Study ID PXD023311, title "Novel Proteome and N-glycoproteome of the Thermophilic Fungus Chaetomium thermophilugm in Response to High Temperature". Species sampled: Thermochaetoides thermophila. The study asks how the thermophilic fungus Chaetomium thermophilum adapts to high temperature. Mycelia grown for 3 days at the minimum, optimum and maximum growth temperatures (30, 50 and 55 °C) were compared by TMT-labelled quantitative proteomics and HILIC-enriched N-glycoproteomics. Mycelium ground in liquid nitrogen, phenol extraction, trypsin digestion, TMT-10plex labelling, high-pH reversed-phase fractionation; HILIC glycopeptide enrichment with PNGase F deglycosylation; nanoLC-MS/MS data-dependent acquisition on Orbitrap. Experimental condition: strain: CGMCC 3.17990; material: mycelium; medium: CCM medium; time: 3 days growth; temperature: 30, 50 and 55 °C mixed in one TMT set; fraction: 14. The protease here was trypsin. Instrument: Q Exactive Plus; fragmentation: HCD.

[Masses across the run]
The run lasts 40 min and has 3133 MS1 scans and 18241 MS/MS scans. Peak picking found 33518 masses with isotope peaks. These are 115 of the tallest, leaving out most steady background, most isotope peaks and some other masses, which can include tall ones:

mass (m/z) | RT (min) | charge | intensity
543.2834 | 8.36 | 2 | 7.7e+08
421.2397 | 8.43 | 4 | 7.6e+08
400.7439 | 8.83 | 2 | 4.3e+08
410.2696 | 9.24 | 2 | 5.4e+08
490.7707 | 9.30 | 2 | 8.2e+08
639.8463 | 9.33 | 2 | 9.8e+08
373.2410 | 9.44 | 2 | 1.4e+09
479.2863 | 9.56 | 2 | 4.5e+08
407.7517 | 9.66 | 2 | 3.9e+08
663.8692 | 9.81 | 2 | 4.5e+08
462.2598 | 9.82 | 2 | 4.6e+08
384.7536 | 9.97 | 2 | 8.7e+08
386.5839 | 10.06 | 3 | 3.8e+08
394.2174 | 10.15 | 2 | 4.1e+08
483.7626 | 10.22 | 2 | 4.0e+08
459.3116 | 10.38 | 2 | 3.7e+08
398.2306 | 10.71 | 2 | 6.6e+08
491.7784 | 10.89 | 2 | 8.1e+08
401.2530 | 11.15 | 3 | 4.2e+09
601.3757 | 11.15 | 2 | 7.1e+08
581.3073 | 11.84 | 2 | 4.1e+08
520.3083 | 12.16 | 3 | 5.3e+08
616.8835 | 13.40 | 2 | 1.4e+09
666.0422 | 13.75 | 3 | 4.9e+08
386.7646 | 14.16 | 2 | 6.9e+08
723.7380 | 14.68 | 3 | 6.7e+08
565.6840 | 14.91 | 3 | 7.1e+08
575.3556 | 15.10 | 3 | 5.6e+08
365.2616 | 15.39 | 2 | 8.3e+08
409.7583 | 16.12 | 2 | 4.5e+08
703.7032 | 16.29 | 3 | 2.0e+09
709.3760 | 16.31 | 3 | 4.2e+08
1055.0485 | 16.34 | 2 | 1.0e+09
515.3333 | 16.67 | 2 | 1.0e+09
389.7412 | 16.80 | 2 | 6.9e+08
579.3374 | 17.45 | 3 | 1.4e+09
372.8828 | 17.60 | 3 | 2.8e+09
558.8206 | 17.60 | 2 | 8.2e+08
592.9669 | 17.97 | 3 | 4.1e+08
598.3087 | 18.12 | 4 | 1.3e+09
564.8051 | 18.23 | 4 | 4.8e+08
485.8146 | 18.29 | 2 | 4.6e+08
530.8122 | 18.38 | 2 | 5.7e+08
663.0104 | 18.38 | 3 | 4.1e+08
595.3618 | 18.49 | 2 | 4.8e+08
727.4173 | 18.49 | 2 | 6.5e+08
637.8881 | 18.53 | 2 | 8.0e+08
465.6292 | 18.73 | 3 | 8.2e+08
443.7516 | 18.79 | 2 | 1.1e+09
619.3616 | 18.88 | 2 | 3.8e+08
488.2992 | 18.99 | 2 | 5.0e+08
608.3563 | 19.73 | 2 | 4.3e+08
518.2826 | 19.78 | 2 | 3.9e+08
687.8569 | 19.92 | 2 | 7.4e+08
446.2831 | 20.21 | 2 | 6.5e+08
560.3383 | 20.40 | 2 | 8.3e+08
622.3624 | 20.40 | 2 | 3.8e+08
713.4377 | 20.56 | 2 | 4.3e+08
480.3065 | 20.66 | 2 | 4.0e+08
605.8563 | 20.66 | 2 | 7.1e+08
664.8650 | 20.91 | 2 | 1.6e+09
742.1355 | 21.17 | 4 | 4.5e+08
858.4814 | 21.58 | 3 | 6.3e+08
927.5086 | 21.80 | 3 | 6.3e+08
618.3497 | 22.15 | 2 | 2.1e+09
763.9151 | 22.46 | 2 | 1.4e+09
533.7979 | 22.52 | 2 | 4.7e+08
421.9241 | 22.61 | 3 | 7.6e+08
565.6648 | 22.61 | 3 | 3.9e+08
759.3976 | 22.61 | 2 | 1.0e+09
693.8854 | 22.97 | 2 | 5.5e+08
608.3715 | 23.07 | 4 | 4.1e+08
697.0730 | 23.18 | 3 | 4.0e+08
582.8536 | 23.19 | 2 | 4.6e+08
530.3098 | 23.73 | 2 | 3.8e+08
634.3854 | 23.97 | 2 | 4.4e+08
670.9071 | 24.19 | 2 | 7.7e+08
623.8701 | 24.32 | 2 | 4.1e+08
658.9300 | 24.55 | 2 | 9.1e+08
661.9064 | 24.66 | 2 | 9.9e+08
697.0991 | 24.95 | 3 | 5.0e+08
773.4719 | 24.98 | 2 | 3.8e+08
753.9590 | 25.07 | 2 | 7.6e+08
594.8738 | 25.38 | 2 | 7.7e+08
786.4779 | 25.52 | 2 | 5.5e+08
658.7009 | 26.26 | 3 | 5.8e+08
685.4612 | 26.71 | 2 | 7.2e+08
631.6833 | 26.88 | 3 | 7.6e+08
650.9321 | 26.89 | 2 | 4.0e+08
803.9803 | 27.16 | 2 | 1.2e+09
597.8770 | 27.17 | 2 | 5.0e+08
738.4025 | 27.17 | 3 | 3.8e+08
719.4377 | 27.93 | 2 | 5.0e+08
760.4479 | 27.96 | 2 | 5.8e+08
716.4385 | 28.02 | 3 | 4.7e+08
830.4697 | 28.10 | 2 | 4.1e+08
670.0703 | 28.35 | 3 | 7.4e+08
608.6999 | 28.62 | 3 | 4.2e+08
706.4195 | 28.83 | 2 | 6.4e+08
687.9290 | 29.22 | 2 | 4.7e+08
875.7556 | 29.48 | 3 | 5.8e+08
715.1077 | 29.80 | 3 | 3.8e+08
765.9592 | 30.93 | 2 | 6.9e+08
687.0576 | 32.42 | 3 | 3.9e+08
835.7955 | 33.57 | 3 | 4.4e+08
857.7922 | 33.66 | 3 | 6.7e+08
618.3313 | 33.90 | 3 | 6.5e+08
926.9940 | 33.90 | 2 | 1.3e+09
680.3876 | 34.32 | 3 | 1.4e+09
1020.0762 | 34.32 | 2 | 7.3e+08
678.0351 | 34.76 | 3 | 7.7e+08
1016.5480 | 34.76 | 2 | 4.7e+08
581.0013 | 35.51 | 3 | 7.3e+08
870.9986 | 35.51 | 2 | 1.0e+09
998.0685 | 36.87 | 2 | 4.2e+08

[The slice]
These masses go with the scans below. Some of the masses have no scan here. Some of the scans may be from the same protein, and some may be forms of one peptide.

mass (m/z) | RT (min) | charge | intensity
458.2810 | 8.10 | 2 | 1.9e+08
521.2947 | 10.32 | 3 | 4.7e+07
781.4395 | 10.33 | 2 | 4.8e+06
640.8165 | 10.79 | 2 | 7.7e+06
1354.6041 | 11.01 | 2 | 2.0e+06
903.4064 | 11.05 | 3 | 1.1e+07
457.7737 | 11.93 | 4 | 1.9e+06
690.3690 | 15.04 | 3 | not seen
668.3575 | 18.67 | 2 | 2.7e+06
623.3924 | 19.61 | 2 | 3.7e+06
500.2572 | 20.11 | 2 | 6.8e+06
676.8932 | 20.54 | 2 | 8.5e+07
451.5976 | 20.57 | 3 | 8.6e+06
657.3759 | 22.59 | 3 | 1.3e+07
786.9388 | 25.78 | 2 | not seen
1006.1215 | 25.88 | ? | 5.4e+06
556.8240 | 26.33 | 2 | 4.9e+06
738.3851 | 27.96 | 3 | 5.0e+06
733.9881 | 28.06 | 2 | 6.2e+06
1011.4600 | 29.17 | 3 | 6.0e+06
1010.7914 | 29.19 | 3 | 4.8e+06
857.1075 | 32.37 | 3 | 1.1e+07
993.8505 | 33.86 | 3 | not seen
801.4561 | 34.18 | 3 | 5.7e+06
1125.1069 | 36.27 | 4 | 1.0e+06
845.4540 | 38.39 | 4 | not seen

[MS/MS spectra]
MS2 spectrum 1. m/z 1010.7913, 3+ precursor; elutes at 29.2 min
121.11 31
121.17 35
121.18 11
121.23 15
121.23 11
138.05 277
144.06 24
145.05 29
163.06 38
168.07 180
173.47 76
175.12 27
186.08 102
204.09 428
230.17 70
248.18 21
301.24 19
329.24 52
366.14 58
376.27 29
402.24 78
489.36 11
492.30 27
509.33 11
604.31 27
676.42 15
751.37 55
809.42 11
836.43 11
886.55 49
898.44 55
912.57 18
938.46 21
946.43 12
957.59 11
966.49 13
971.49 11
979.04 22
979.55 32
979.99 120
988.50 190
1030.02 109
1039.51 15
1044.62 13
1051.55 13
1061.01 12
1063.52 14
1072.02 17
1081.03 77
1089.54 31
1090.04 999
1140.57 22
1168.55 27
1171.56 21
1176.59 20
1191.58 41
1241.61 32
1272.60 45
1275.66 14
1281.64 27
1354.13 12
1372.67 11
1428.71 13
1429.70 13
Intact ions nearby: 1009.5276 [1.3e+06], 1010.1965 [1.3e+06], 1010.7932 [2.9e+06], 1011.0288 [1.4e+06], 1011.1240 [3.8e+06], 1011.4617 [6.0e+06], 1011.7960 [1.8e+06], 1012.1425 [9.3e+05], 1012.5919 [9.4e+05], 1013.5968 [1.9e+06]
Sequence: [TMT6plex]-VYN[Glycan:HexNAc2Hex4]ETELFFSDNLR
Est. probability: 0.90
From: Hydrolase-like protein (CTHT_0049390, G0SB94, Chaetomium thermophilum)
Peak labels:
y(1)	175.12
y(3)	402.24
y(5)	604.31
y(6)	751.37
y(7)	898.44
y(9)	1140.57
y(10)	1241.61
b(1)	329.24
b(2)	492.30
b(5)	836.43
a(1)	301.24
HexNAc fragment oxonium	138.05
HexNAc fragment oxonium	144.06
HexNAc-2H2O oxonium	168.07
HexNAc-H2O oxonium	186.08
HexNAc oxonium	204.09
HexHexNAc oxonium	366.14
Y0^2	988.50
Y1^2	1090.04
Y2^2	1191.58
Y3^2	1272.60
tag ion	230.17

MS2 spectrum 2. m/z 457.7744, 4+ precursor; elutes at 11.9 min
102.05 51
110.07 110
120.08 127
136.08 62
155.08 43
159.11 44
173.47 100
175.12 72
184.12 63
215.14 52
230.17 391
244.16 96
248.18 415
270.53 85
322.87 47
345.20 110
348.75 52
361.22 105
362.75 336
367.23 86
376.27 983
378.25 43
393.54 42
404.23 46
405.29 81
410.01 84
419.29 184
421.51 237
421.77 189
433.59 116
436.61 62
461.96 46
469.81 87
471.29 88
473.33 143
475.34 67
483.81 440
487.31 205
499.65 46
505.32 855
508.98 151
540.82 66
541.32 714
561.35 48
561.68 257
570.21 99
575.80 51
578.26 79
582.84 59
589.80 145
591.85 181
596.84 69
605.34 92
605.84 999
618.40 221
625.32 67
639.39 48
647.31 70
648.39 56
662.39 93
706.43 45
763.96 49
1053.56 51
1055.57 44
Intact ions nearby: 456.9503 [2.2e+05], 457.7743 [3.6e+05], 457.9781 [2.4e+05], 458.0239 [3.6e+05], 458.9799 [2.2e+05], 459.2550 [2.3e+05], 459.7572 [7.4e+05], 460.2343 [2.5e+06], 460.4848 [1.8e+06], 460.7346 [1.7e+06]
Sequence: [TMT6plex]-HK[TMT6plex]IEDELEK[TMT6plex]
Est. probability: 0.99
From: 14-3-3 domain-containing protein (CTHT_0054160, G0SBN0, Chaetomium thermophilum)
Peak labels:
y(1)	376.27
y(2)	505.32
y(3)	618.40
b(1)	367.23
b(1)^2	184.12
b(2)^2	362.75
b(3)^2	419.29
b(4)^2	483.81
b(4)^3	322.87
b(5)^2	541.32
b(5)^3	361.22
b(6)^2	605.84
b(6)^3	404.23
b(7)^2	662.39
y(2)-H2O	487.31
y(2)-H2O^2	244.16
b(6)-H2O^2	596.84
imm. E	102.05
imm. H	110.07
tag ion	230.17

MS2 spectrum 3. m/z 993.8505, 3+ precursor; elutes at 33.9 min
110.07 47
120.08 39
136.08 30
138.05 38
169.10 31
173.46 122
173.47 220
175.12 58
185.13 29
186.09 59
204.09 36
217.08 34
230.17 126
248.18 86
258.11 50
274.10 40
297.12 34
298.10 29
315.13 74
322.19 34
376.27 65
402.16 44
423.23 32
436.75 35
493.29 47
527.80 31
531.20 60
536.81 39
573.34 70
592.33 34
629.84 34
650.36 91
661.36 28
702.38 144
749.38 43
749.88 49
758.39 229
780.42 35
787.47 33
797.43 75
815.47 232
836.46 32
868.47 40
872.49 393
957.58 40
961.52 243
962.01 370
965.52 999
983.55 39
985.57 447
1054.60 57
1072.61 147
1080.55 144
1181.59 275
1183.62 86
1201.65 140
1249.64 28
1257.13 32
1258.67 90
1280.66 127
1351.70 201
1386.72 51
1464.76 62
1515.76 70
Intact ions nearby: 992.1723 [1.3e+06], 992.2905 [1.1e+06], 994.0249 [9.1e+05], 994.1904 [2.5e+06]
Sequence: [TMT6plex]-TLEELGLSEGQEIAVTDPAFGAVTFR
Est. probability: 0.99
From: NEDD8-activating enzyme E1 catalytic subunit (CTHT_0057060, G0SCF8, Chaetomium thermophilum)
Peak labels:
y(1)	175.12
y(2)	322.19
y(3)	423.23
y(6)	650.36
y(7)	797.43
y(8)	868.47
y(9)	965.52
y(10)	1080.55
y(11)	1181.59
y(12)	1280.66
y(13)	1351.70
b(3)	573.34
b(4)	702.38
b(5)	815.47
b(6)	872.49
b(7)	985.57
b(8)	1072.61
b(9)	1201.65
b(10)	1258.67
b(11)	1386.72
b(12)	1515.76
b(8)-H2O	1054.60
a(5)	787.47
a(7)	957.58
internal PA	169.10
internal IA	185.13
internal GQ	186.09
internal SE	217.08
internal QE	258.11
internal SEG	274.10
internal EGQ-H2O	297.12
internal EGQ	315.13
internal SEGQ	402.16
imm. F	120.08
tag ion	230.17

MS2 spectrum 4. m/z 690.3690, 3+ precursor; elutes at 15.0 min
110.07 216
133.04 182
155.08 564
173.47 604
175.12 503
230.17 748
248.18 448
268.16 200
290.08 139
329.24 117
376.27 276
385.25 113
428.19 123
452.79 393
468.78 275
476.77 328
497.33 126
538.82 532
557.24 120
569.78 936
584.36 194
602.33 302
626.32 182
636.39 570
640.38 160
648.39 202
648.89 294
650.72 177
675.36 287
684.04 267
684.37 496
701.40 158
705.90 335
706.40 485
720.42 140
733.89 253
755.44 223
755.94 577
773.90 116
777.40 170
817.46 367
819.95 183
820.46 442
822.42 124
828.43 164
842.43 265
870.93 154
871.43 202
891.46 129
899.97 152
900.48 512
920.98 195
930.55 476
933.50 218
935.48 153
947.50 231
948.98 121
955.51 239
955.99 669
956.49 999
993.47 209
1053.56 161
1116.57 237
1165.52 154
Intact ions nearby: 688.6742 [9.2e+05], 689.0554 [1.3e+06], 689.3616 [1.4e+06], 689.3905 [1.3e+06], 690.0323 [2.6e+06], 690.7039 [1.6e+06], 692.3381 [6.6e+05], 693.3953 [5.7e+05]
Sequence: not identified

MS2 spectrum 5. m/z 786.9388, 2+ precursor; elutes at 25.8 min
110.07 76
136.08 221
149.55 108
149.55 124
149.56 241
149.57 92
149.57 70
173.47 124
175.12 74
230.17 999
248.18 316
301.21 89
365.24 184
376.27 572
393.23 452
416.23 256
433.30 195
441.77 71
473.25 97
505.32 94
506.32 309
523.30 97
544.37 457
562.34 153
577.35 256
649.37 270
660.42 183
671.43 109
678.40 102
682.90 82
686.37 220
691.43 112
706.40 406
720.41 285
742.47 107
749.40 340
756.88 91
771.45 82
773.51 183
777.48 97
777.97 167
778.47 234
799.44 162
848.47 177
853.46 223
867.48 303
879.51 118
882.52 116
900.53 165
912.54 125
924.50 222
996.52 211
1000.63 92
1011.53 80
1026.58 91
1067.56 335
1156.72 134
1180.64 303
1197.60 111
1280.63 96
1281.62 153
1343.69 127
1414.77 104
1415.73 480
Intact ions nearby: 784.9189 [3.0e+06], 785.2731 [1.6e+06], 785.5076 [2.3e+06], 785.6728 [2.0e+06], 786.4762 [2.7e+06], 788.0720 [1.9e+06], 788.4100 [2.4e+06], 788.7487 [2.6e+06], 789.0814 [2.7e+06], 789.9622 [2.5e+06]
Sequence: [TMT6plex]-YLAEFASGEK[TMT6plex]
Est. probability: 0.99
From: 14-3-3 domain-containing protein (CTHT_0054160, G0SBN0, Chaetomium thermophilum)
Peak labels:
y(1)	376.27
y(2)	505.32
y(3)	562.34
y(4)	649.37
y(5)	720.41
y(6)	867.48
y(7)	996.52
y(8)	1067.56
y(9)	1180.64
b(1)	393.23
b(2)	506.32
b(3)	577.35
b(4)	706.40
b(5)	853.46
b(6)	924.50
b(7)	1011.53
b(9)	1197.60
a(1)	365.24
a(4)	678.40
imm. Y	136.08
tag ion	230.17
Looks chimeric with: [TMT6plex]-ADGVNIINLGK[TMT6plex], 2+, precursor 786.48. Ions: b(2) 416.23, y(2) 433.30, b(3) 473.25, y(4) 660.42, b(5) 686.37, y(5) 773.51, b(6) 799.44, b(7) 912.54, y(7) 1000.63, b(8) 1026.58, y(9) 1156.72

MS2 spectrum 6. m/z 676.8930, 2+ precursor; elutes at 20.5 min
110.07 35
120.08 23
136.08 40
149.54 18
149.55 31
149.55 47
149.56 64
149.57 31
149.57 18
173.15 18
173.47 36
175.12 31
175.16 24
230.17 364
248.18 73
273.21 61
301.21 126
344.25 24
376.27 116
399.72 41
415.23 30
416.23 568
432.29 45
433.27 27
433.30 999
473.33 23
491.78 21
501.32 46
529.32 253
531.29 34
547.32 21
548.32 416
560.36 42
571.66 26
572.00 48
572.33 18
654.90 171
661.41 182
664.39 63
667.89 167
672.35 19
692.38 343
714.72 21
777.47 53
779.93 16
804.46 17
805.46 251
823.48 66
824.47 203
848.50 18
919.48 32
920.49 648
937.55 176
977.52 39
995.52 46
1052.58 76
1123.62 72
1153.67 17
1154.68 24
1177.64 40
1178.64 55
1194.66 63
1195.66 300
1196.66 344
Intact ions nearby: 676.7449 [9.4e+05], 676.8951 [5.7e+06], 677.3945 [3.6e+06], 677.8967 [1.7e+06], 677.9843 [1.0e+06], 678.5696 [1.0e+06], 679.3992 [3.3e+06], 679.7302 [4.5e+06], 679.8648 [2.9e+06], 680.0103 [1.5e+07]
Sequence: [TMT6plex]-ADIYLN[Deamidated]GK[TMT6plex]
Est. probability: 0.99
From: Hydrolase-like protein (CTHT_0049390, G0SB94, Chaetomium thermophilum)
Peak labels:
y(1)	376.27
y(2)	433.30
y(3)	548.32
y(4)	661.41
y(5)	824.47
y(6)	937.55
y(7)	1052.58
b(1)	301.21
b(2)	416.23
b(3)	529.32
b(4)	692.38
b(5)	805.46
b(6)	920.49
b(7)	977.52
y(3)-NH3	531.29
a(1)	273.21
a(3)	501.32
a(4)	664.39
a(5)	777.47
p-H2O^2	667.89
imm. Y	136.08
tag ion	230.17

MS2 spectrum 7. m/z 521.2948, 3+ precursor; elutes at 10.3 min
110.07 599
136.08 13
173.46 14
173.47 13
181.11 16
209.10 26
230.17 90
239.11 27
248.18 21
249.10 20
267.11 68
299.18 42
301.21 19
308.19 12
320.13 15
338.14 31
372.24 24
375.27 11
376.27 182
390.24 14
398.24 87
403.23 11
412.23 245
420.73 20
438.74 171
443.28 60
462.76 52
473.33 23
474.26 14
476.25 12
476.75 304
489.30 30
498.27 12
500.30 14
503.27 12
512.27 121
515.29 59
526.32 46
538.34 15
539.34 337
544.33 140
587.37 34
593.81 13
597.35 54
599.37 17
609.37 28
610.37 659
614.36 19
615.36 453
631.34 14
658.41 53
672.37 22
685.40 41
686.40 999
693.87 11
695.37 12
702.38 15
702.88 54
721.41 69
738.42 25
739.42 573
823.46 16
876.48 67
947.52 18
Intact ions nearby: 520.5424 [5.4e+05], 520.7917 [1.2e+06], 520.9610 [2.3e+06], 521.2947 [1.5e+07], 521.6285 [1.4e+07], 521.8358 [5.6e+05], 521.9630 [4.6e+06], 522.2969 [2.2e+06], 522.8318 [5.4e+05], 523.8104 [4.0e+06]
Sequence: [TMT6plex]-AAATAAHEAYK[TMT6plex]
Est. probability: 0.99
From: 14-3-3 domain-containing protein (CTHT_0054160, G0SBN0, Chaetomium thermophilum)
Peak labels:
y(1)	376.27
y(2)	539.34
y(3)	610.37
y(4)	739.42
y(5)	876.48
y(5)^2	438.74
y(6)	947.52
y(6)^2	474.26
y(10)^2	631.34
b(1)	301.21
b(2)	372.24
b(3)	443.28
b(4)	544.33
b(5)	615.36
b(6)	686.40
b(7)	823.46
b(7)^2	412.23
b(8)^2	476.75
b(9)^2	512.27
b(10)^2	593.81
y(4)-H2O	721.41
b(4)-H2O	526.32
b(5)-H2O	597.35
b(7)-H2O^2	403.23
b(9)-H2O^2	503.27
a(5)	587.37
a(6)	658.41
p-H2O^3	515.29
internal AH-CO	181.11
internal AH	209.10
internal HE-CO	239.11
internal HE-H2O	249.10
internal HE	267.11
internal AHE-H2O	320.13
internal AHE	338.14
imm. H	110.07
imm. Y	136.08
tag ion	230.17

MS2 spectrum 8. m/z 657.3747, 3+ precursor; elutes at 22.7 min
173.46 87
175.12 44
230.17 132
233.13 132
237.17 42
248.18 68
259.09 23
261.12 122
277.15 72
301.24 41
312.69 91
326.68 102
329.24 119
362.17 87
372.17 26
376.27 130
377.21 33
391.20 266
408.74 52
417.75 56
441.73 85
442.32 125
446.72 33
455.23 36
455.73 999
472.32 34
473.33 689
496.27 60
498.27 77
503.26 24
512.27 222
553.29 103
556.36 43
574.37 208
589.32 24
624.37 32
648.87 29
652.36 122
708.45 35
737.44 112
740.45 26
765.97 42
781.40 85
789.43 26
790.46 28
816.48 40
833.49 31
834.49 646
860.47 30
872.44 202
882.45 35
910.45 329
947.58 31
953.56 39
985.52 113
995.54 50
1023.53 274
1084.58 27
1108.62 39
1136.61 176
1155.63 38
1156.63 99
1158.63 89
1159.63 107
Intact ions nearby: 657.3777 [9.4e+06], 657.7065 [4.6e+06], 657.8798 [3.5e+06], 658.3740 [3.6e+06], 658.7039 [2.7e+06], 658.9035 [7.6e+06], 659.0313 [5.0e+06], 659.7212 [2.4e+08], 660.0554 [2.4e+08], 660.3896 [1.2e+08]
Sequence: [TMT6plex]-EHGVEELLPYTPK[TMT6plex]
Est. probability: 0.90
From: Putative ribosomal protein (CTHT_0054420, G0SBQ6, Chaetomium thermophilum)
Peak labels:
y(1)	376.27
y(2)	473.33
y(2)^2	237.17
y(3)	574.37
y(4)	737.44
y(5)	834.49
y(5)^2	417.75
y(6)	947.58
b(2)	496.27
b(3)	553.29
b(3)^2	277.15
b(4)	652.36
b(4)^2	326.68
b(5)	781.40
b(5)^2	391.20
b(6)	910.45
b(6)^2	455.73
b(7)	1023.53
b(7)^2	512.27
b(8)	1136.61
y(3)-H2O	556.36
y(5)-H2O	816.48
y(5)-H2O^2	408.74
b(6)-H2O^2	446.72
b(7)-H2O^2	503.26
a(4)	624.37
a(6)	882.45
a(7)	995.54
a(8)	1108.62
internal PY-CO	233.13
internal EE	259.09
internal PY	261.12
internal PYT	362.17
internal EEL	372.17
tag ion	230.17

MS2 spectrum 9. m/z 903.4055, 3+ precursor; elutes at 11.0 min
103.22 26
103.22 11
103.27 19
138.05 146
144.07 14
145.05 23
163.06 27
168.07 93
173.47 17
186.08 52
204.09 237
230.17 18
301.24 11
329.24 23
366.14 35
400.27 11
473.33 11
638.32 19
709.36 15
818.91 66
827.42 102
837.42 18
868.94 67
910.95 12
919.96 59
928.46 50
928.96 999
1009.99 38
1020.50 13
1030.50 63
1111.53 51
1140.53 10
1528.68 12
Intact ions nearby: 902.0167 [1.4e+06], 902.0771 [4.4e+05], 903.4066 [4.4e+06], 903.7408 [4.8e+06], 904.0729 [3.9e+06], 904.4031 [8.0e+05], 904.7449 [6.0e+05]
Sequence: [TMT6plex]-VAN[Glycan:HexNAc2Hex4]SSEQAGSYVGR
Est. probability: 0.90
From: Hydrolase-like protein (CTHT_0049390, G0SB94, Chaetomium thermophilum)
Peak labels:
y(6)	638.32
y(7)	709.36
y(8)	837.42
y(11)	1140.53
b(1)	329.24
b(2)	400.27
b(7)-NH3	928.46
a(1)	301.24
HexNAc fragment oxonium	138.05
HexNAc fragment oxonium	144.07
HexNAc-2H2O oxonium	168.07
HexNAc-H2O oxonium	186.08
HexNAc oxonium	204.09
HexHexNAc oxonium	366.14
Y0^2	827.42
Y1^2	928.96
Y2^2	1030.50
Y3^2	1111.53
tag ion	230.17

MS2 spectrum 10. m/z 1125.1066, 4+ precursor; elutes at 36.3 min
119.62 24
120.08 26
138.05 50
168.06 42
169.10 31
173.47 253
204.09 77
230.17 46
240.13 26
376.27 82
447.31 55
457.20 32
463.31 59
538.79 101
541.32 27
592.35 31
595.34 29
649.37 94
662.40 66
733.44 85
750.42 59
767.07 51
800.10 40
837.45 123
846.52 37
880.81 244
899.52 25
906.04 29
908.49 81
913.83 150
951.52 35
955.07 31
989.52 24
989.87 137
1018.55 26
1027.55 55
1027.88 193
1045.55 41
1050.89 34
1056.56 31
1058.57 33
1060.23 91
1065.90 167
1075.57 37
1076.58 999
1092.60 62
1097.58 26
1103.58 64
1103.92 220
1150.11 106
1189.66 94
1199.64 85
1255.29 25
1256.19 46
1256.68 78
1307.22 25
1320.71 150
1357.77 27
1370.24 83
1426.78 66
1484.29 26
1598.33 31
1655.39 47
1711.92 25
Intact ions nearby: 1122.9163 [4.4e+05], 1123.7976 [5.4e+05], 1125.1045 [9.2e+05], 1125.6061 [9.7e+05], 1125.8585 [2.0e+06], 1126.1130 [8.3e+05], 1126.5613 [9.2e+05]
Sequence: [TMT6plex]-HK[TMT6plex]IEDELEK[TMT6plex]VC[Carbamidomethyl]N[Deamidated]DVLEVLDNNLIPAASTGESK[TMT6plex]
Est. probability: 0.95
From: 14-3-3 domain-containing protein (CTHT_0054160, G0SBN0, Chaetomium thermophilum)
Peak labels:
y(1)	376.27
y(2)	463.31
y(3)	592.35
y(4)	649.37
y(5)	750.42
y(6)	837.45
y(7)	908.49
y(9)	1076.58
y(9)^2	538.79
y(10)	1189.66
y(10)^2	595.34
b(5)^2	541.32
b(10)^2	955.07
b(12)^2	1092.60
b(13)^2	1150.11
b(13)^3	767.07
b(14)^2	1199.64
b(14)^3	800.10
b(15)^2	1256.19
b(16)^2	1320.71
b(16)^3	880.81
b(17)^2	1370.24
b(17)^3	913.83
b(18)^2	1426.78
b(18)^3	951.52
b(19)^2	1484.29
b(19)^3	989.87
b(20)^3	1027.88
b(21)^2	1598.33
b(21)^3	1065.90
b(22)^3	1103.58
y(9)-H2O	1058.57
internal PA	169.10
internal PAA	240.13
internal LDNN	457.20
tag ion	230.17
b(22)^3 isotope	1103.92
b(15)^2 isotope	1256.68

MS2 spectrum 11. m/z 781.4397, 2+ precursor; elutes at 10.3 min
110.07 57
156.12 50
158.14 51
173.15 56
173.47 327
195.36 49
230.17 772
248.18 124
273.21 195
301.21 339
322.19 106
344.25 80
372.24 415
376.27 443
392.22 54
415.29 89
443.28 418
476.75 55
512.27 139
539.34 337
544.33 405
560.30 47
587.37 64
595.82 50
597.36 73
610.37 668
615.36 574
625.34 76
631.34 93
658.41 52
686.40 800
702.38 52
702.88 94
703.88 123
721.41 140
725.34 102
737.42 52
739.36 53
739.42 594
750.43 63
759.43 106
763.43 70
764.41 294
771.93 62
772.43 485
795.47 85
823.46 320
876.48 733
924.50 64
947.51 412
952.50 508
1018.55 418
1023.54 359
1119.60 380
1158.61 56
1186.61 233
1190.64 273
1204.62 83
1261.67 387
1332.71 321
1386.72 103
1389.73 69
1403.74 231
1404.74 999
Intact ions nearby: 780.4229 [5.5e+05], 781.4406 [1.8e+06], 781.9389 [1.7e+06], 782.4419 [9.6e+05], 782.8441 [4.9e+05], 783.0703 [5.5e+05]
The same neutral mass as scan 7, at another charge and at about the same time. Recurring here: scan 7's b(9)^2, y(1), y(2), y(3), y(4), y(5), y(6) and y(10)^2.
Sequence: [TMT6plex]-AAATAAHEAYK[TMT6plex]
Est. probability: 0.99
From: 14-3-3 domain-containing protein (CTHT_0054160, G0SBN0, Chaetomium thermophilum)
Peak labels:
y(1)	376.27
y(2)	539.34
y(3)	610.37
y(4)	739.42
y(5)	876.48
y(6)	947.51
y(7)	1018.55
y(8)	1119.60
y(8)^2	560.30
y(9)	1190.64
y(9)^2	595.82
y(10)	1261.67
y(10)^2	631.34
b(1)	301.21
b(2)	372.24
b(3)	443.28
b(4)	544.33
b(5)	615.36
b(6)	686.40
b(7)	823.46
b(8)	952.50
b(8)^2	476.75
b(9)	1023.54
b(9)^2	512.27
b(10)	1186.61
y(4)-H2O	721.41
b(5)-H2O	597.36
a(1)	273.21
a(2)	344.25
a(3)	415.29
a(5)	587.37
a(6)	658.41
a(7)	795.47
a(8)	924.50
a(10)	1158.61
p-H2O^2	772.43
imm. H	110.07
tag ion	230.17

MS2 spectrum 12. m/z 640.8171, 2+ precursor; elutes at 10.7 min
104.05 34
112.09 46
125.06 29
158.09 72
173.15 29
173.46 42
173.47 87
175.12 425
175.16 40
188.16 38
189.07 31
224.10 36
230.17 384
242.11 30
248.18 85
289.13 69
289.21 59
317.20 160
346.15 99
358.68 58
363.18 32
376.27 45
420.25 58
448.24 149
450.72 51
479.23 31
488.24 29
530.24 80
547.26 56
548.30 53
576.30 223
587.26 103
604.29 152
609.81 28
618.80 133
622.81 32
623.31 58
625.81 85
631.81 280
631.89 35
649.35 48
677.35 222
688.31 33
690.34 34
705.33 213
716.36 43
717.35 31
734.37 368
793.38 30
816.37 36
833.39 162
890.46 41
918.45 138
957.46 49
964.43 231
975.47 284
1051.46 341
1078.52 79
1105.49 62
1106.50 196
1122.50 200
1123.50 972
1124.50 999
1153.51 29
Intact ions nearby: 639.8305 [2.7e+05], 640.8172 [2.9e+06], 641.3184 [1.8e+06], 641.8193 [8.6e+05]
Sequence: [TMT6plex]-SMQTGPSGMR
Est. probability: 0.99
From: Hydrolase-like protein (CTHT_0049390, G0SB94, Chaetomium thermophilum)
Peak labels:
y(1)	175.12
y(3)	363.18
y(5)	547.26
y(6)	604.29
y(7)	705.33
y(8)	833.39
y(9)	964.43
b(1)	317.20
b(2)	448.24
b(3)	576.30
b(4)	677.35
b(5)	734.37
b(7)	918.45
b(8)	975.47
y(1)-NH3	158.09
y(2)-NH3	289.13
y(3)-NH3	346.15
y(5)-NH3	530.24
y(6)-NH3	587.26
y(7)-NH3	688.31
y(8)-NH3	816.37
b(5)-H2O	716.36
b(5)-NH3	717.35
b(8)-H2O	957.46
a(1)	289.21
a(2)	420.25
a(3)	548.30
a(4)	649.35
a(7)	890.46
p-H2O^2	631.81
internal GM	189.07
internal GPS-H2O	224.10
internal GPS	242.11
imm. M	104.05
imm. R-NH3	112.09
tag ion	230.17

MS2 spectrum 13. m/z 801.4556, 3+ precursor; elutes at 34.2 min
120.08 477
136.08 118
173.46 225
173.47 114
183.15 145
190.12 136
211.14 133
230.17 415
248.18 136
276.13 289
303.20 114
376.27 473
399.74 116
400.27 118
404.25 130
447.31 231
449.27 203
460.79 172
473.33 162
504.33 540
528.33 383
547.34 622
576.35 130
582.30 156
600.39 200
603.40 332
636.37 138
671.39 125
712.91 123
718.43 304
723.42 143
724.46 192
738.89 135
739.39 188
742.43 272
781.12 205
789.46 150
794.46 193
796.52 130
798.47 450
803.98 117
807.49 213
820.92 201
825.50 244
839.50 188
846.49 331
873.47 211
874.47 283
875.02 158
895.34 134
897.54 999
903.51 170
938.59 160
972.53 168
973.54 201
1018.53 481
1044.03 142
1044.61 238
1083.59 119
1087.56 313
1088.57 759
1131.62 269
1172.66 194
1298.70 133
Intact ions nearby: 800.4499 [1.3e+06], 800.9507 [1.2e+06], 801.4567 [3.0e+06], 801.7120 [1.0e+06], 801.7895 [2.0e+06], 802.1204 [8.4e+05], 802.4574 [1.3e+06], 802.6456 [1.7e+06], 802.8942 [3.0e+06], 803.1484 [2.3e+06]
Sequence: [TMT6plex]-GIFPPGVFQVLN[Deamidated]GGADVGAK[TMT6plex]
Est. probability: 0.99
From: aldehyde dehydrogenase (NAD(+)) (CTHT_0001500, G0RZ29, Chaetomium thermophilum)
Peak labels:
y(1)	376.27
y(2)	447.31
y(3)	504.33
y(4)	603.40
y(5)	718.43
y(6)	789.46
y(7)	846.49
y(8)	903.51
y(9)	1018.53
y(10)	1131.62
b(2)	400.27
b(3)	547.34
b(6)	798.47
b(7)	897.54
b(8)	1044.61
b(9)	1172.66
internal FQ	276.13
imm. F	120.08
tag ion	230.17

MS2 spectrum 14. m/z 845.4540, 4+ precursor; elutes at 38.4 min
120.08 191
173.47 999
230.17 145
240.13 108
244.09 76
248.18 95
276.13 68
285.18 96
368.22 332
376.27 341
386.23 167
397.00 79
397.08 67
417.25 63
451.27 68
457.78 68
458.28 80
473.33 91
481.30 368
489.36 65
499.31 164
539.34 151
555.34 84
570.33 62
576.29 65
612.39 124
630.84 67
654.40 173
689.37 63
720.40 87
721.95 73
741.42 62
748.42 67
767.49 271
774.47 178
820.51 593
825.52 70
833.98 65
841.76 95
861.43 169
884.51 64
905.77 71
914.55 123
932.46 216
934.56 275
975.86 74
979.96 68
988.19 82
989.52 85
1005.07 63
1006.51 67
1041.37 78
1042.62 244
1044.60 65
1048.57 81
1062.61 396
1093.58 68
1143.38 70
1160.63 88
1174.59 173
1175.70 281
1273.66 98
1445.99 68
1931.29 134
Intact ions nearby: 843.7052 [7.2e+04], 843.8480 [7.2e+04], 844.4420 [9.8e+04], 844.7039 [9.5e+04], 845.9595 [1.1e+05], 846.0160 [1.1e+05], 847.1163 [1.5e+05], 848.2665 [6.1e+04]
Sequence: [TMT6plex]-VPEVLFQPAAIAGVDQAGLVEIAGDILC[Carbamidomethyl]QR
Est. probability: 0.90
From: Uncharacterized protein (CTHT_0032660, G0S589, Chaetomium thermophilum)
Peak labels:
y(4)	576.29
y(5)	689.37
y(7)	861.43
y(8)	932.46
y(10)	1174.59
y(11)	1273.66
b(3)	555.34
b(4)	654.40
b(5)	767.49
b(6)	914.55
b(7)	1042.62
internal PAA	240.13
internal AGD	244.09
imm. F	120.08
tag ion	230.17

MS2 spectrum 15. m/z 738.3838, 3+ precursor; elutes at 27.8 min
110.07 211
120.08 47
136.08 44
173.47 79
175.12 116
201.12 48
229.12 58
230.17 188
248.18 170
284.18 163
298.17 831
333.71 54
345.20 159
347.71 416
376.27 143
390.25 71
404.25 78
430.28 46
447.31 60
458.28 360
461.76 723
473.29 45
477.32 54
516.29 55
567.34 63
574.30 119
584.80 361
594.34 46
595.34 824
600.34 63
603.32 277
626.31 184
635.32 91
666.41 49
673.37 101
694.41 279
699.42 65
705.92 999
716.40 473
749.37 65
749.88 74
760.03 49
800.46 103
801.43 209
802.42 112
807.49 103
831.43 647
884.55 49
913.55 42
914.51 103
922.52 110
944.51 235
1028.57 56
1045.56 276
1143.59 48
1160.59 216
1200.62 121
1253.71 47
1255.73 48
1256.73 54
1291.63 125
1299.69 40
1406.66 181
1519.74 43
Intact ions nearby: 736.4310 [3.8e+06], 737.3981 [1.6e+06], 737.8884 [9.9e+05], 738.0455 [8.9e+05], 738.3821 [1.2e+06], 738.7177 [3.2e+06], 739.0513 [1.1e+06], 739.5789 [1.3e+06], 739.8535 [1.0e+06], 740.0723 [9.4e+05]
Sequence: [TMT6plex]-DIHVIDMDTIDISNLNR
Est. probability: 0.99
From: NEDD8-activating enzyme E1 catalytic subunit (CTHT_0057060, G0SCF8, Chaetomium thermophilum)
Peak labels:
y(1)	175.12
y(4)	516.29
y(5)	603.32
y(6)	716.40
y(7)	831.43
y(8)	944.51
y(9)	1045.56
y(10)	1160.59
y(11)	1291.63
y(12)	1406.66
y(13)	1519.74
b(1)	345.20
b(2)	458.28
b(3)	595.34
b(3)^2	298.17
b(4)	694.41
b(4)^2	347.71
b(5)	807.49
b(5)^2	404.25
b(6)	922.52
b(6)^2	461.76
b(8)^2	584.80
b(9)^2	635.32
b(11)^2	749.37
b(9)-H2O^2	626.31
a(2)	430.28
a(3)	567.34
a(4)	666.41
internal IS	201.12
internal ID	229.12
imm. H	110.07
tag ion	230.17
b(11)^2 isotope	749.88
Looks chimeric with: [TMT6plex]-TQDVQIVGDDLTVTNPLR, 3+, precursor 738.40. Ions: b(3) 574.30, y(5) 600.34, b(4) 673.37, y(7) 800.46, b(5) 801.43, y(8) 913.55, b(6) 914.51, y(9) 1028.57, y(11) 1200.62, y(12) 1299.69

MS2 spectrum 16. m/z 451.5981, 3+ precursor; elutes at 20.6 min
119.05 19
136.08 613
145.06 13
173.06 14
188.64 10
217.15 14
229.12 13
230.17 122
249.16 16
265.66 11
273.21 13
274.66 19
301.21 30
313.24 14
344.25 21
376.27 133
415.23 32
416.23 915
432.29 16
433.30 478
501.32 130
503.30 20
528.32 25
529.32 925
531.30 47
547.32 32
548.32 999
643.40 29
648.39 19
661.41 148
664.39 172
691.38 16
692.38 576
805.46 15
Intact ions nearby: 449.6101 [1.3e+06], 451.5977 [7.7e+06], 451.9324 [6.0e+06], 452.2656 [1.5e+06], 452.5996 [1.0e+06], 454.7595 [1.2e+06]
Same neutral mass as scan 6, at another charge and at about the same time. Recurring here: scan 6's b(2), b(3), b(4), b(5), y(1), y(2), y(3) and y(4).
Sequence: [TMT6plex]-ADIYLN[Deamidated]GK[TMT6plex]
Est. probability: 0.99
From: Hydrolase-like protein (CTHT_0049390, G0SB94, Chaetomium thermophilum)
Peak labels:
y(1)	376.27
y(1)^2	188.64
y(2)	433.30
y(2)^2	217.15
y(3)	548.32
y(3)^2	274.66
y(4)	661.41
b(1)	301.21
b(2)	416.23
b(3)	529.32
b(4)	692.38
b(5)	805.46
y(3)-NH3	531.30
y(4)-H2O	643.40
a(1)	273.21
a(3)	501.32
a(4)	664.39
internal N[Deamidated]G-CO	145.06
internal N[Deamidated]G	173.06
internal DI	229.12
imm. Y	136.08
tag ion	230.17

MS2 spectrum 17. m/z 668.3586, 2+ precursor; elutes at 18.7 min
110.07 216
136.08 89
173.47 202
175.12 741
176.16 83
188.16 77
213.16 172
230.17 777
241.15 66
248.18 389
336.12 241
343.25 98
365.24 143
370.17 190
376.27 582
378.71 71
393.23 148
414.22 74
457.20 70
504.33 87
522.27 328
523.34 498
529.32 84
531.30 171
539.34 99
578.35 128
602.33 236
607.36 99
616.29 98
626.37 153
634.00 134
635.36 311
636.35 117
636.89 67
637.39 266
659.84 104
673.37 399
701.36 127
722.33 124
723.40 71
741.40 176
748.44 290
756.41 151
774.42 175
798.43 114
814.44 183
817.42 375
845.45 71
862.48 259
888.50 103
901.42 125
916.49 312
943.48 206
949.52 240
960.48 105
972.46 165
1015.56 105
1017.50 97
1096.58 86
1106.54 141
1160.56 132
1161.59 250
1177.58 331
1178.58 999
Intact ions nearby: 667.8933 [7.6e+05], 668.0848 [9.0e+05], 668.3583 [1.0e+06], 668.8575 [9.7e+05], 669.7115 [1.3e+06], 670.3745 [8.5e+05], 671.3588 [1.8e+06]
Sequence: [TMT6plex]-YEILNSPDR
Est. probability: 0.99
From: 14-3-3 domain-containing protein (CTHT_0054160, G0SBN0, Chaetomium thermophilum)
Peak labels:
y(1)	175.12
y(6)	701.36
y(7)	814.44
y(8)	943.48
b(1)	393.23
b(2)	522.27
b(3)	635.36
b(4)	748.44
b(5)	862.48
b(6)	949.52
b(8)	1161.59
y(3)-NH3	370.17
y(4)-NH3	457.20
b(5)-NH3	845.45
a(1)	365.24
a(3)	607.36
p-NH3^2	659.84
imm. Y	136.08
tag ion	230.17

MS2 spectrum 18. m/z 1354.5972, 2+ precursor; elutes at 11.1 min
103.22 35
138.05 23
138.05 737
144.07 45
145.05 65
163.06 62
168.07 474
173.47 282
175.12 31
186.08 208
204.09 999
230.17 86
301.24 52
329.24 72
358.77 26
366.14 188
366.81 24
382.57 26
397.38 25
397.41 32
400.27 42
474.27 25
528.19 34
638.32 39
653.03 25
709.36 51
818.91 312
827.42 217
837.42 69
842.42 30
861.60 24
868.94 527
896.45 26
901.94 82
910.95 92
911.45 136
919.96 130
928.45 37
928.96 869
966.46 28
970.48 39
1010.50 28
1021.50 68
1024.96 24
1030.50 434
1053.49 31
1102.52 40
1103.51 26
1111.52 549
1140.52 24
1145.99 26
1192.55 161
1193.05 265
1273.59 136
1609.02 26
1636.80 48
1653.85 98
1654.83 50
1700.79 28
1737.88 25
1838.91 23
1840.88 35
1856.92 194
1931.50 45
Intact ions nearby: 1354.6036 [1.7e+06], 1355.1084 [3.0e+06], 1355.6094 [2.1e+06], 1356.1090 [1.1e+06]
Sequence: [TMT6plex]-VANSSEQAGSYVGR carrying about 1054 Da of N-glycan of unsettled composition
Est. probability: 0.90
From: Hydrolase-like protein (CTHT_0049390, G0SB94, Chaetomium thermophilum)
Peak labels:
y(1)	175.12
y(6)	638.32
y(7)	709.36
y(8)	837.42
y(9)	966.46
y(10)	1053.49
y(11)	1140.52
b(1)	329.24
b(2)	400.27
b(7)-NH3	928.45
a(1)	301.24
HexNAc fragment oxonium	138.05
HexNAc fragment oxonium	144.07
HexNAc-2H2O oxonium	168.07
HexNAc-H2O oxonium	186.08
HexNAc oxonium	204.09
HexHexNAc oxonium	366.14
Hex2HexNAc oxonium	528.19
Y0^2	827.42
Y1^2	928.96
Y2^2	1030.50
Y3^2	1111.52
Y4^2	1192.55
Y5^2	1273.59
Y1	1856.92
tag ion	230.17
Y4^2 isotope	1193.05

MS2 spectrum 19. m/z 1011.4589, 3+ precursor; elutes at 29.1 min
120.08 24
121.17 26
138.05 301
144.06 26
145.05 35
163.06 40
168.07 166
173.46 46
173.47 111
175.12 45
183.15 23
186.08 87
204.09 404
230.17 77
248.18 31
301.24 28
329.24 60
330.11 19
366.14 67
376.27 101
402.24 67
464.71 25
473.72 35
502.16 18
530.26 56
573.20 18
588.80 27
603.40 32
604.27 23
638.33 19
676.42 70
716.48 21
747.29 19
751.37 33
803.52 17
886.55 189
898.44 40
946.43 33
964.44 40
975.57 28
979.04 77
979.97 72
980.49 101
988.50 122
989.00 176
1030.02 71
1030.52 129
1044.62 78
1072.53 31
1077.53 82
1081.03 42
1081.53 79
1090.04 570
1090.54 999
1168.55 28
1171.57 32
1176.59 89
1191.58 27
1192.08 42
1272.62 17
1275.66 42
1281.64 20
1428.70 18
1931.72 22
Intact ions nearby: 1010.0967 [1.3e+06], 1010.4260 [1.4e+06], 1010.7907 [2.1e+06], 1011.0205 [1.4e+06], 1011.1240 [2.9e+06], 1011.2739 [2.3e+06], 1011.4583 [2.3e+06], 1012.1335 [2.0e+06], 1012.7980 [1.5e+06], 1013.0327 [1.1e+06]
Sequence: [TMT6plex]-VYN[Glycan:HexNAc2Hex4]ETELFFSDNLR picked at isotope +2
Est. probability: 0.90
From: Hydrolase-like protein (CTHT_0049390, G0SB94, Chaetomium thermophilum)
Peak labels:
y(1)	175.12
y(3)	402.24
y(6)	751.37
y(7)	898.44
b(1)	329.24
a(1)	301.24
HexNAc fragment oxonium	138.05
HexNAc fragment oxonium	144.06
HexNAc-2H2O oxonium	168.07
HexNAc-H2O oxonium	186.08
HexNAc oxonium	204.09
HexHexNAc oxonium	366.14
Y0^2	988.50
Y1^2	1090.04
Y2^2	1191.58
imm. F	120.08
tag ion	230.17
Y0^2 isotope	989.00
Y1^2 isotope	1090.54
Y2^2 isotope	1192.08

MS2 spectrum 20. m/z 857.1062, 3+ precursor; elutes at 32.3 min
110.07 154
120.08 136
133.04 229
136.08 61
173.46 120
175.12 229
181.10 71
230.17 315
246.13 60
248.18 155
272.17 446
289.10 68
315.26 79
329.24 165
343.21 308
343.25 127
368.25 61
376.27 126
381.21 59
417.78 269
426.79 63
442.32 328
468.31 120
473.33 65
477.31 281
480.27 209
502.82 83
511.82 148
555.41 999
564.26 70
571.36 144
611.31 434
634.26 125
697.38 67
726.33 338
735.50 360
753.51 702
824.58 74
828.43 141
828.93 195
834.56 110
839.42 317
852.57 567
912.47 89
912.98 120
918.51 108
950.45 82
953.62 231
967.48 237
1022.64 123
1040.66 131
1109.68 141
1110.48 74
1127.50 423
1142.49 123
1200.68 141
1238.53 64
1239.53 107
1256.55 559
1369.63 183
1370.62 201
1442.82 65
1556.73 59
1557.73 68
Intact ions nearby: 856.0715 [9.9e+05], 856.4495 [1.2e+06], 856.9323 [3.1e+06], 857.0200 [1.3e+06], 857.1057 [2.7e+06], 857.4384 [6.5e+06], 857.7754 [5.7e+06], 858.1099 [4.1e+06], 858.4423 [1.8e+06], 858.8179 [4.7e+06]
Sequence: [TMT6plex]-VILPTVTSC[Carbamidomethyl]IEC[Carbamidomethyl]QLDMHAPR
Est. probability: 0.99
From: NEDD8-activating enzyme E1 catalytic subunit (CTHT_0057060, G0SCF8, Chaetomium thermophilum)
Peak labels:
y(1)	175.12
y(2)	272.17
y(3)	343.21
y(4)	480.27
y(5)	611.31
y(6)	726.33
y(7)	839.42
y(8)	967.48
y(9)	1127.50
y(9)^2	564.26
y(10)	1256.55
y(11)	1369.63
b(1)	329.24
b(2)	442.32
b(3)	555.41
b(5)	753.51
b(6)	852.57
b(7)	953.62
b(8)	1040.66
b(9)	1200.68
b(11)	1442.82
y(8)-NH3	950.45
y(9)-NH3	1110.48
y(10)-H2O	1238.53
y(10)-NH3	1239.53
b(5)-H2O	735.50
b(6)-H2O	834.56
b(8)-H2O	1022.64
a(6)	824.58
internal C[Carbamidomethyl]Q	289.10
imm. H	110.07
imm. C(cam)	133.04
tag ion	230.17

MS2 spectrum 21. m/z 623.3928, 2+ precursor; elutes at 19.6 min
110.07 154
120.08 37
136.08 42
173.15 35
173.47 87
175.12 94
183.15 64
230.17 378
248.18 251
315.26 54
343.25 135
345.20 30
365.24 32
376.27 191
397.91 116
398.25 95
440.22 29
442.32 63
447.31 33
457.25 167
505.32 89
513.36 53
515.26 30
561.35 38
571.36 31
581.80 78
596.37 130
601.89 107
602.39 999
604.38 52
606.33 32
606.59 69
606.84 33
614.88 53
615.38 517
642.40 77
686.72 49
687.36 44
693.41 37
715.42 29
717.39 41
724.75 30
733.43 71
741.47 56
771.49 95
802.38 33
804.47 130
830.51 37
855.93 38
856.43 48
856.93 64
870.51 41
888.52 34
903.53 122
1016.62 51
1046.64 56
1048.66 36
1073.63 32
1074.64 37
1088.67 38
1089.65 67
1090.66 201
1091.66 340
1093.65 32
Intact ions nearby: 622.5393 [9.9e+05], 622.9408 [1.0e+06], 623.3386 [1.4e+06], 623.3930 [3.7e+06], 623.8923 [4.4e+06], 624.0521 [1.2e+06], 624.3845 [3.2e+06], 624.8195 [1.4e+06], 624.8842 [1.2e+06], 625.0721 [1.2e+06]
Sequence: [TMT6plex]-LVAEVEK[TMT6plex]
Est. probability: 0.99
From: aldehyde dehydrogenase (NAD(+)) (CTHT_0001500, G0RZ29, Chaetomium thermophilum)
Peak labels:
y(1)	376.27
y(2)	505.32
y(3)	604.38
y(4)	733.43
y(5)	804.47
y(6)	903.53
b(1)	343.25
b(2)	442.32
b(3)	513.36
b(4)	642.40
b(5)	741.47
b(6)	870.51
y(4)-H2O	715.42
a(1)	315.26
p-NH3^2	614.88
tag ion	230.17

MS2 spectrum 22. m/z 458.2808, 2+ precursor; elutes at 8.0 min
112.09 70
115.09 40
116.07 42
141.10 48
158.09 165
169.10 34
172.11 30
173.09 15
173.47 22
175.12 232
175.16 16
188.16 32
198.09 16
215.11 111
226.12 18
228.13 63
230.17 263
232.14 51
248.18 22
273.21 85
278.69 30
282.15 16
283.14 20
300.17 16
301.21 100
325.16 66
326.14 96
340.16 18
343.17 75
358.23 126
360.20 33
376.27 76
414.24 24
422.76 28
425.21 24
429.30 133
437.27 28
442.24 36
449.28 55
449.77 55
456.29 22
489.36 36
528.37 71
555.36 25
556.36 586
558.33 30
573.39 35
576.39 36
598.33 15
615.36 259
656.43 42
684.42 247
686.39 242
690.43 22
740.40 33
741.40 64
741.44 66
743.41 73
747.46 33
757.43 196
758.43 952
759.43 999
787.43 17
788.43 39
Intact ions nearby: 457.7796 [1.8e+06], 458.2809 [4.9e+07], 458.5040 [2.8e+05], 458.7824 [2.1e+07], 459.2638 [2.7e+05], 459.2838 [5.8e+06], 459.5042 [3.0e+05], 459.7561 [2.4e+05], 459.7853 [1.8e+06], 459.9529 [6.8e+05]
Sequence: [TMT6plex]-AGVVQGR
Est. probability: 0.98
From: Hydrolase-like protein (CTHT_0049390, G0SB94, Chaetomium thermophilum)
Peak labels:
y(1)	175.12
y(2)	232.14
y(3)	360.20
y(5)	558.33
y(6)	615.36
b(1)	301.21
b(2)	358.23
b(4)	556.36
b(5)	684.42
b(6)	741.44
y(1)-NH3	158.09
y(2)-NH3	215.11
y(3)-NH3	343.17
y(4)-NH3	442.24
y(6)-NH3	598.33
a(1)	273.21
a(3)	429.30
a(4)	528.37
a(5)	656.43
p-H2O^2	449.28
p-NH3^2	449.77
imm. R-NH3	112.09
tag ion	230.17

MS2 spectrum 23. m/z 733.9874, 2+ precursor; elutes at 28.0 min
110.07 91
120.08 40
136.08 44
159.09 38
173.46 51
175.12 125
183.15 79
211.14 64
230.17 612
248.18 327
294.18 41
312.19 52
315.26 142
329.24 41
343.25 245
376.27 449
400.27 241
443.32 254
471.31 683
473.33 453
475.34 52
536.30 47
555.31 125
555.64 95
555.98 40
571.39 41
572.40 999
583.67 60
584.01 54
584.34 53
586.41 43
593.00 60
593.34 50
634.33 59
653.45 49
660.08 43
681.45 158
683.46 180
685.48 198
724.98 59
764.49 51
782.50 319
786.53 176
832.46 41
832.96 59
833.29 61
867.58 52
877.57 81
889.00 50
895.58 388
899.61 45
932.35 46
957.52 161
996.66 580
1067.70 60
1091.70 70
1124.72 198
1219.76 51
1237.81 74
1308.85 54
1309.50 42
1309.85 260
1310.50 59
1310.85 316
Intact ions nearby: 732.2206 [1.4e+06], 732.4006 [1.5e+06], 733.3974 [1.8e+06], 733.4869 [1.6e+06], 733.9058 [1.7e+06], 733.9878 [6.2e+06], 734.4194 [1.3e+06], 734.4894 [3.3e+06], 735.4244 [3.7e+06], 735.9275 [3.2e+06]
Sequence: [TMT6plex]-LGAPLTLPVK[TMT6plex]
Est. probability: 0.99
From: Hydrolase-like protein (CTHT_0049390, G0SB94, Chaetomium thermophilum)
Peak labels:
y(1)	376.27
y(2)	475.34
y(3)	572.40
y(4)	685.48
y(5)	786.53
y(6)	899.61
y(7)	996.66
y(8)	1067.70
y(9)	1124.72
b(1)	343.25
b(2)	400.27
b(3)	471.31
b(5)	681.45
b(6)	782.50
b(7)	895.58
b(9)	1091.70
b(6)-H2O	764.49
b(7)-H2O	877.57
a(1)	315.26
a(3)	443.32
a(5)	653.45
a(7)	867.58
p-H2O^2	724.98
internal PL-CO	183.15
internal PL	211.14
internal PLT-H2O	294.18
internal PLT	312.19
tag ion	230.17

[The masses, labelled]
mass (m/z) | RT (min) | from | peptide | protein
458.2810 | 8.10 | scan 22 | [TMT6plex]-AGVVQGR | Hydrolase-like protein (G0SB94)
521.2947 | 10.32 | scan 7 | [TMT6plex]-AAATAAHEAYK[TMT6plex] | 14-3-3 domain-containing protein (G0SBN0)
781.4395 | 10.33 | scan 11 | [TMT6plex]-AAATAAHEAYK[TMT6plex] | 14-3-3 domain-containing protein (G0SBN0)
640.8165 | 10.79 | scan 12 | [TMT6plex]-SMQTGPSGMR | Hydrolase-like protein (G0SB94)
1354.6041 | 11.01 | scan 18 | [TMT6plex]-VANSSEQAGSYVGR, glycosylated (about 1054 Da of glycan, composition uncertain) | Hydrolase-like protein (G0SB94)
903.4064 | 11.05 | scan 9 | [TMT6plex]-VAN[Glycan:HexNAc2Hex4]SSEQAGSYVGR | Hydrolase-like protein (G0SB94)
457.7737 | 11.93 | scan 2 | [TMT6plex]-HK[TMT6plex]IEDELEK[TMT6plex] | 14-3-3 domain-containing protein (G0SBN0)
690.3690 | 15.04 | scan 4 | unlabelled | -
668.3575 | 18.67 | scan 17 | [TMT6plex]-YEILNSPDR | 14-3-3 domain-containing protein (G0SBN0)
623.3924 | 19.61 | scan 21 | [TMT6plex]-LVAEVEK[TMT6plex] | aldehyde dehydrogenase (NAD(+)) (G0RZ29)
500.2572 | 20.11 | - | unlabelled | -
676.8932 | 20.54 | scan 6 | [TMT6plex]-ADIYLN[Deamidated]GK[TMT6plex] | Hydrolase-like protein (G0SB94)
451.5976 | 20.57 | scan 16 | [TMT6plex]-ADIYLN[Deamidated]GK[TMT6plex] | Hydrolase-like protein (G0SB94)
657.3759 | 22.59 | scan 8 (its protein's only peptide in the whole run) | [TMT6plex]-EHGVEELLPYTPK[TMT6plex] | Putative ribosomal protein (G0SBQ6) (rests on one peptide)
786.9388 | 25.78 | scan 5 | [TMT6plex]-YLAEFASGEK[TMT6plex] | 14-3-3 domain-containing protein (G0SBN0)
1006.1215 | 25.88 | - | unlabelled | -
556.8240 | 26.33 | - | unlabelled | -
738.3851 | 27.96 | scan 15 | [TMT6plex]-DIHVIDMDTIDISNLNR | NEDD8-activating enzyme E1 catalytic subunit (G0SCF8)
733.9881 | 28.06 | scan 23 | [TMT6plex]-LGAPLTLPVK[TMT6plex] | Hydrolase-like protein (G0SB94)
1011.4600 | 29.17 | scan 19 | [TMT6plex]-VYN[Glycan:HexNAc2Hex4]ETELFFSDNLR picked at isotope +2 | Hydrolase-like protein (G0SB94)
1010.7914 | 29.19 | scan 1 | [TMT6plex]-VYN[Glycan:HexNAc2Hex4]ETELFFSDNLR | Hydrolase-like protein (G0SB94)
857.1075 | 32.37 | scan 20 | [TMT6plex]-VILPTVTSC[Carbamidomethyl]IEC[Carbamidomethyl]QLDMHAPR | NEDD8-activating enzyme E1 catalytic subunit (G0SCF8)
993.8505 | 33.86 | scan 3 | [TMT6plex]-TLEELGLSEGQEIAVTDPAFGAVTFR | NEDD8-activating enzyme E1 catalytic subunit (G0SCF8)
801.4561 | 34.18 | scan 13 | [TMT6plex]-GIFPPGVFQVLN[Deamidated]GGADVGAK[TMT6plex] | aldehyde dehydrogenase (NAD(+)) (G0RZ29)
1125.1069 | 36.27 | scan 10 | [TMT6plex]-HK[TMT6plex]IEDELEK[TMT6plex]VC[Carbamidomethyl]N[Deamidated]DVLEVLDNNLIPAASTGESK[TMT6plex] | 14-3-3 domain-containing protein (G0SBN0)
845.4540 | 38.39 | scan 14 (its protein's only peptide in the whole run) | [TMT6plex]-VPEVLFQPAAIAGVDQAGLVEIAGDILC[Carbamidomethyl]QR | Uncharacterized protein (G0S589) (rests on one peptide)

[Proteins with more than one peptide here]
- Scans 1, 6, 9, 12, 16, 18, 19, 22 and 23: 6 peptides of Hydrolase-like protein (CTHT_0049390, G0SB94, Chaetomium thermophilum). These scans cover residues 81-94, 132-139, 141-154, 222-231, 498-507 and 868-874 of its 897 residues.
- Scans 2, 5, 7, 10, 11 and 17: 5 peptides of 14-3-3 domain-containing protein (CTHT_0054160, G0SBN0, Chaetomium thermophilum). These scans cover residues 88-119, 132-141, 144-154 and 183-191 of its 269 residues.
- Scans 3, 15 and 20: 3 peptides of NEDD8-activating enzyme E1 catalytic subunit (CTHT_0057060, G0SCF8, Chaetomium thermophilum). These scans cover residues 71-87, 184-203 and 405-430 of its 438 residues.
- Scans 13 and 21: 2 peptides of aldehyde dehydrogenase (NAD(+)) (CTHT_0001500, G0RZ29, Chaetomium thermophilum). These scans cover residues 187-206 and 296-302 of its 474 residues.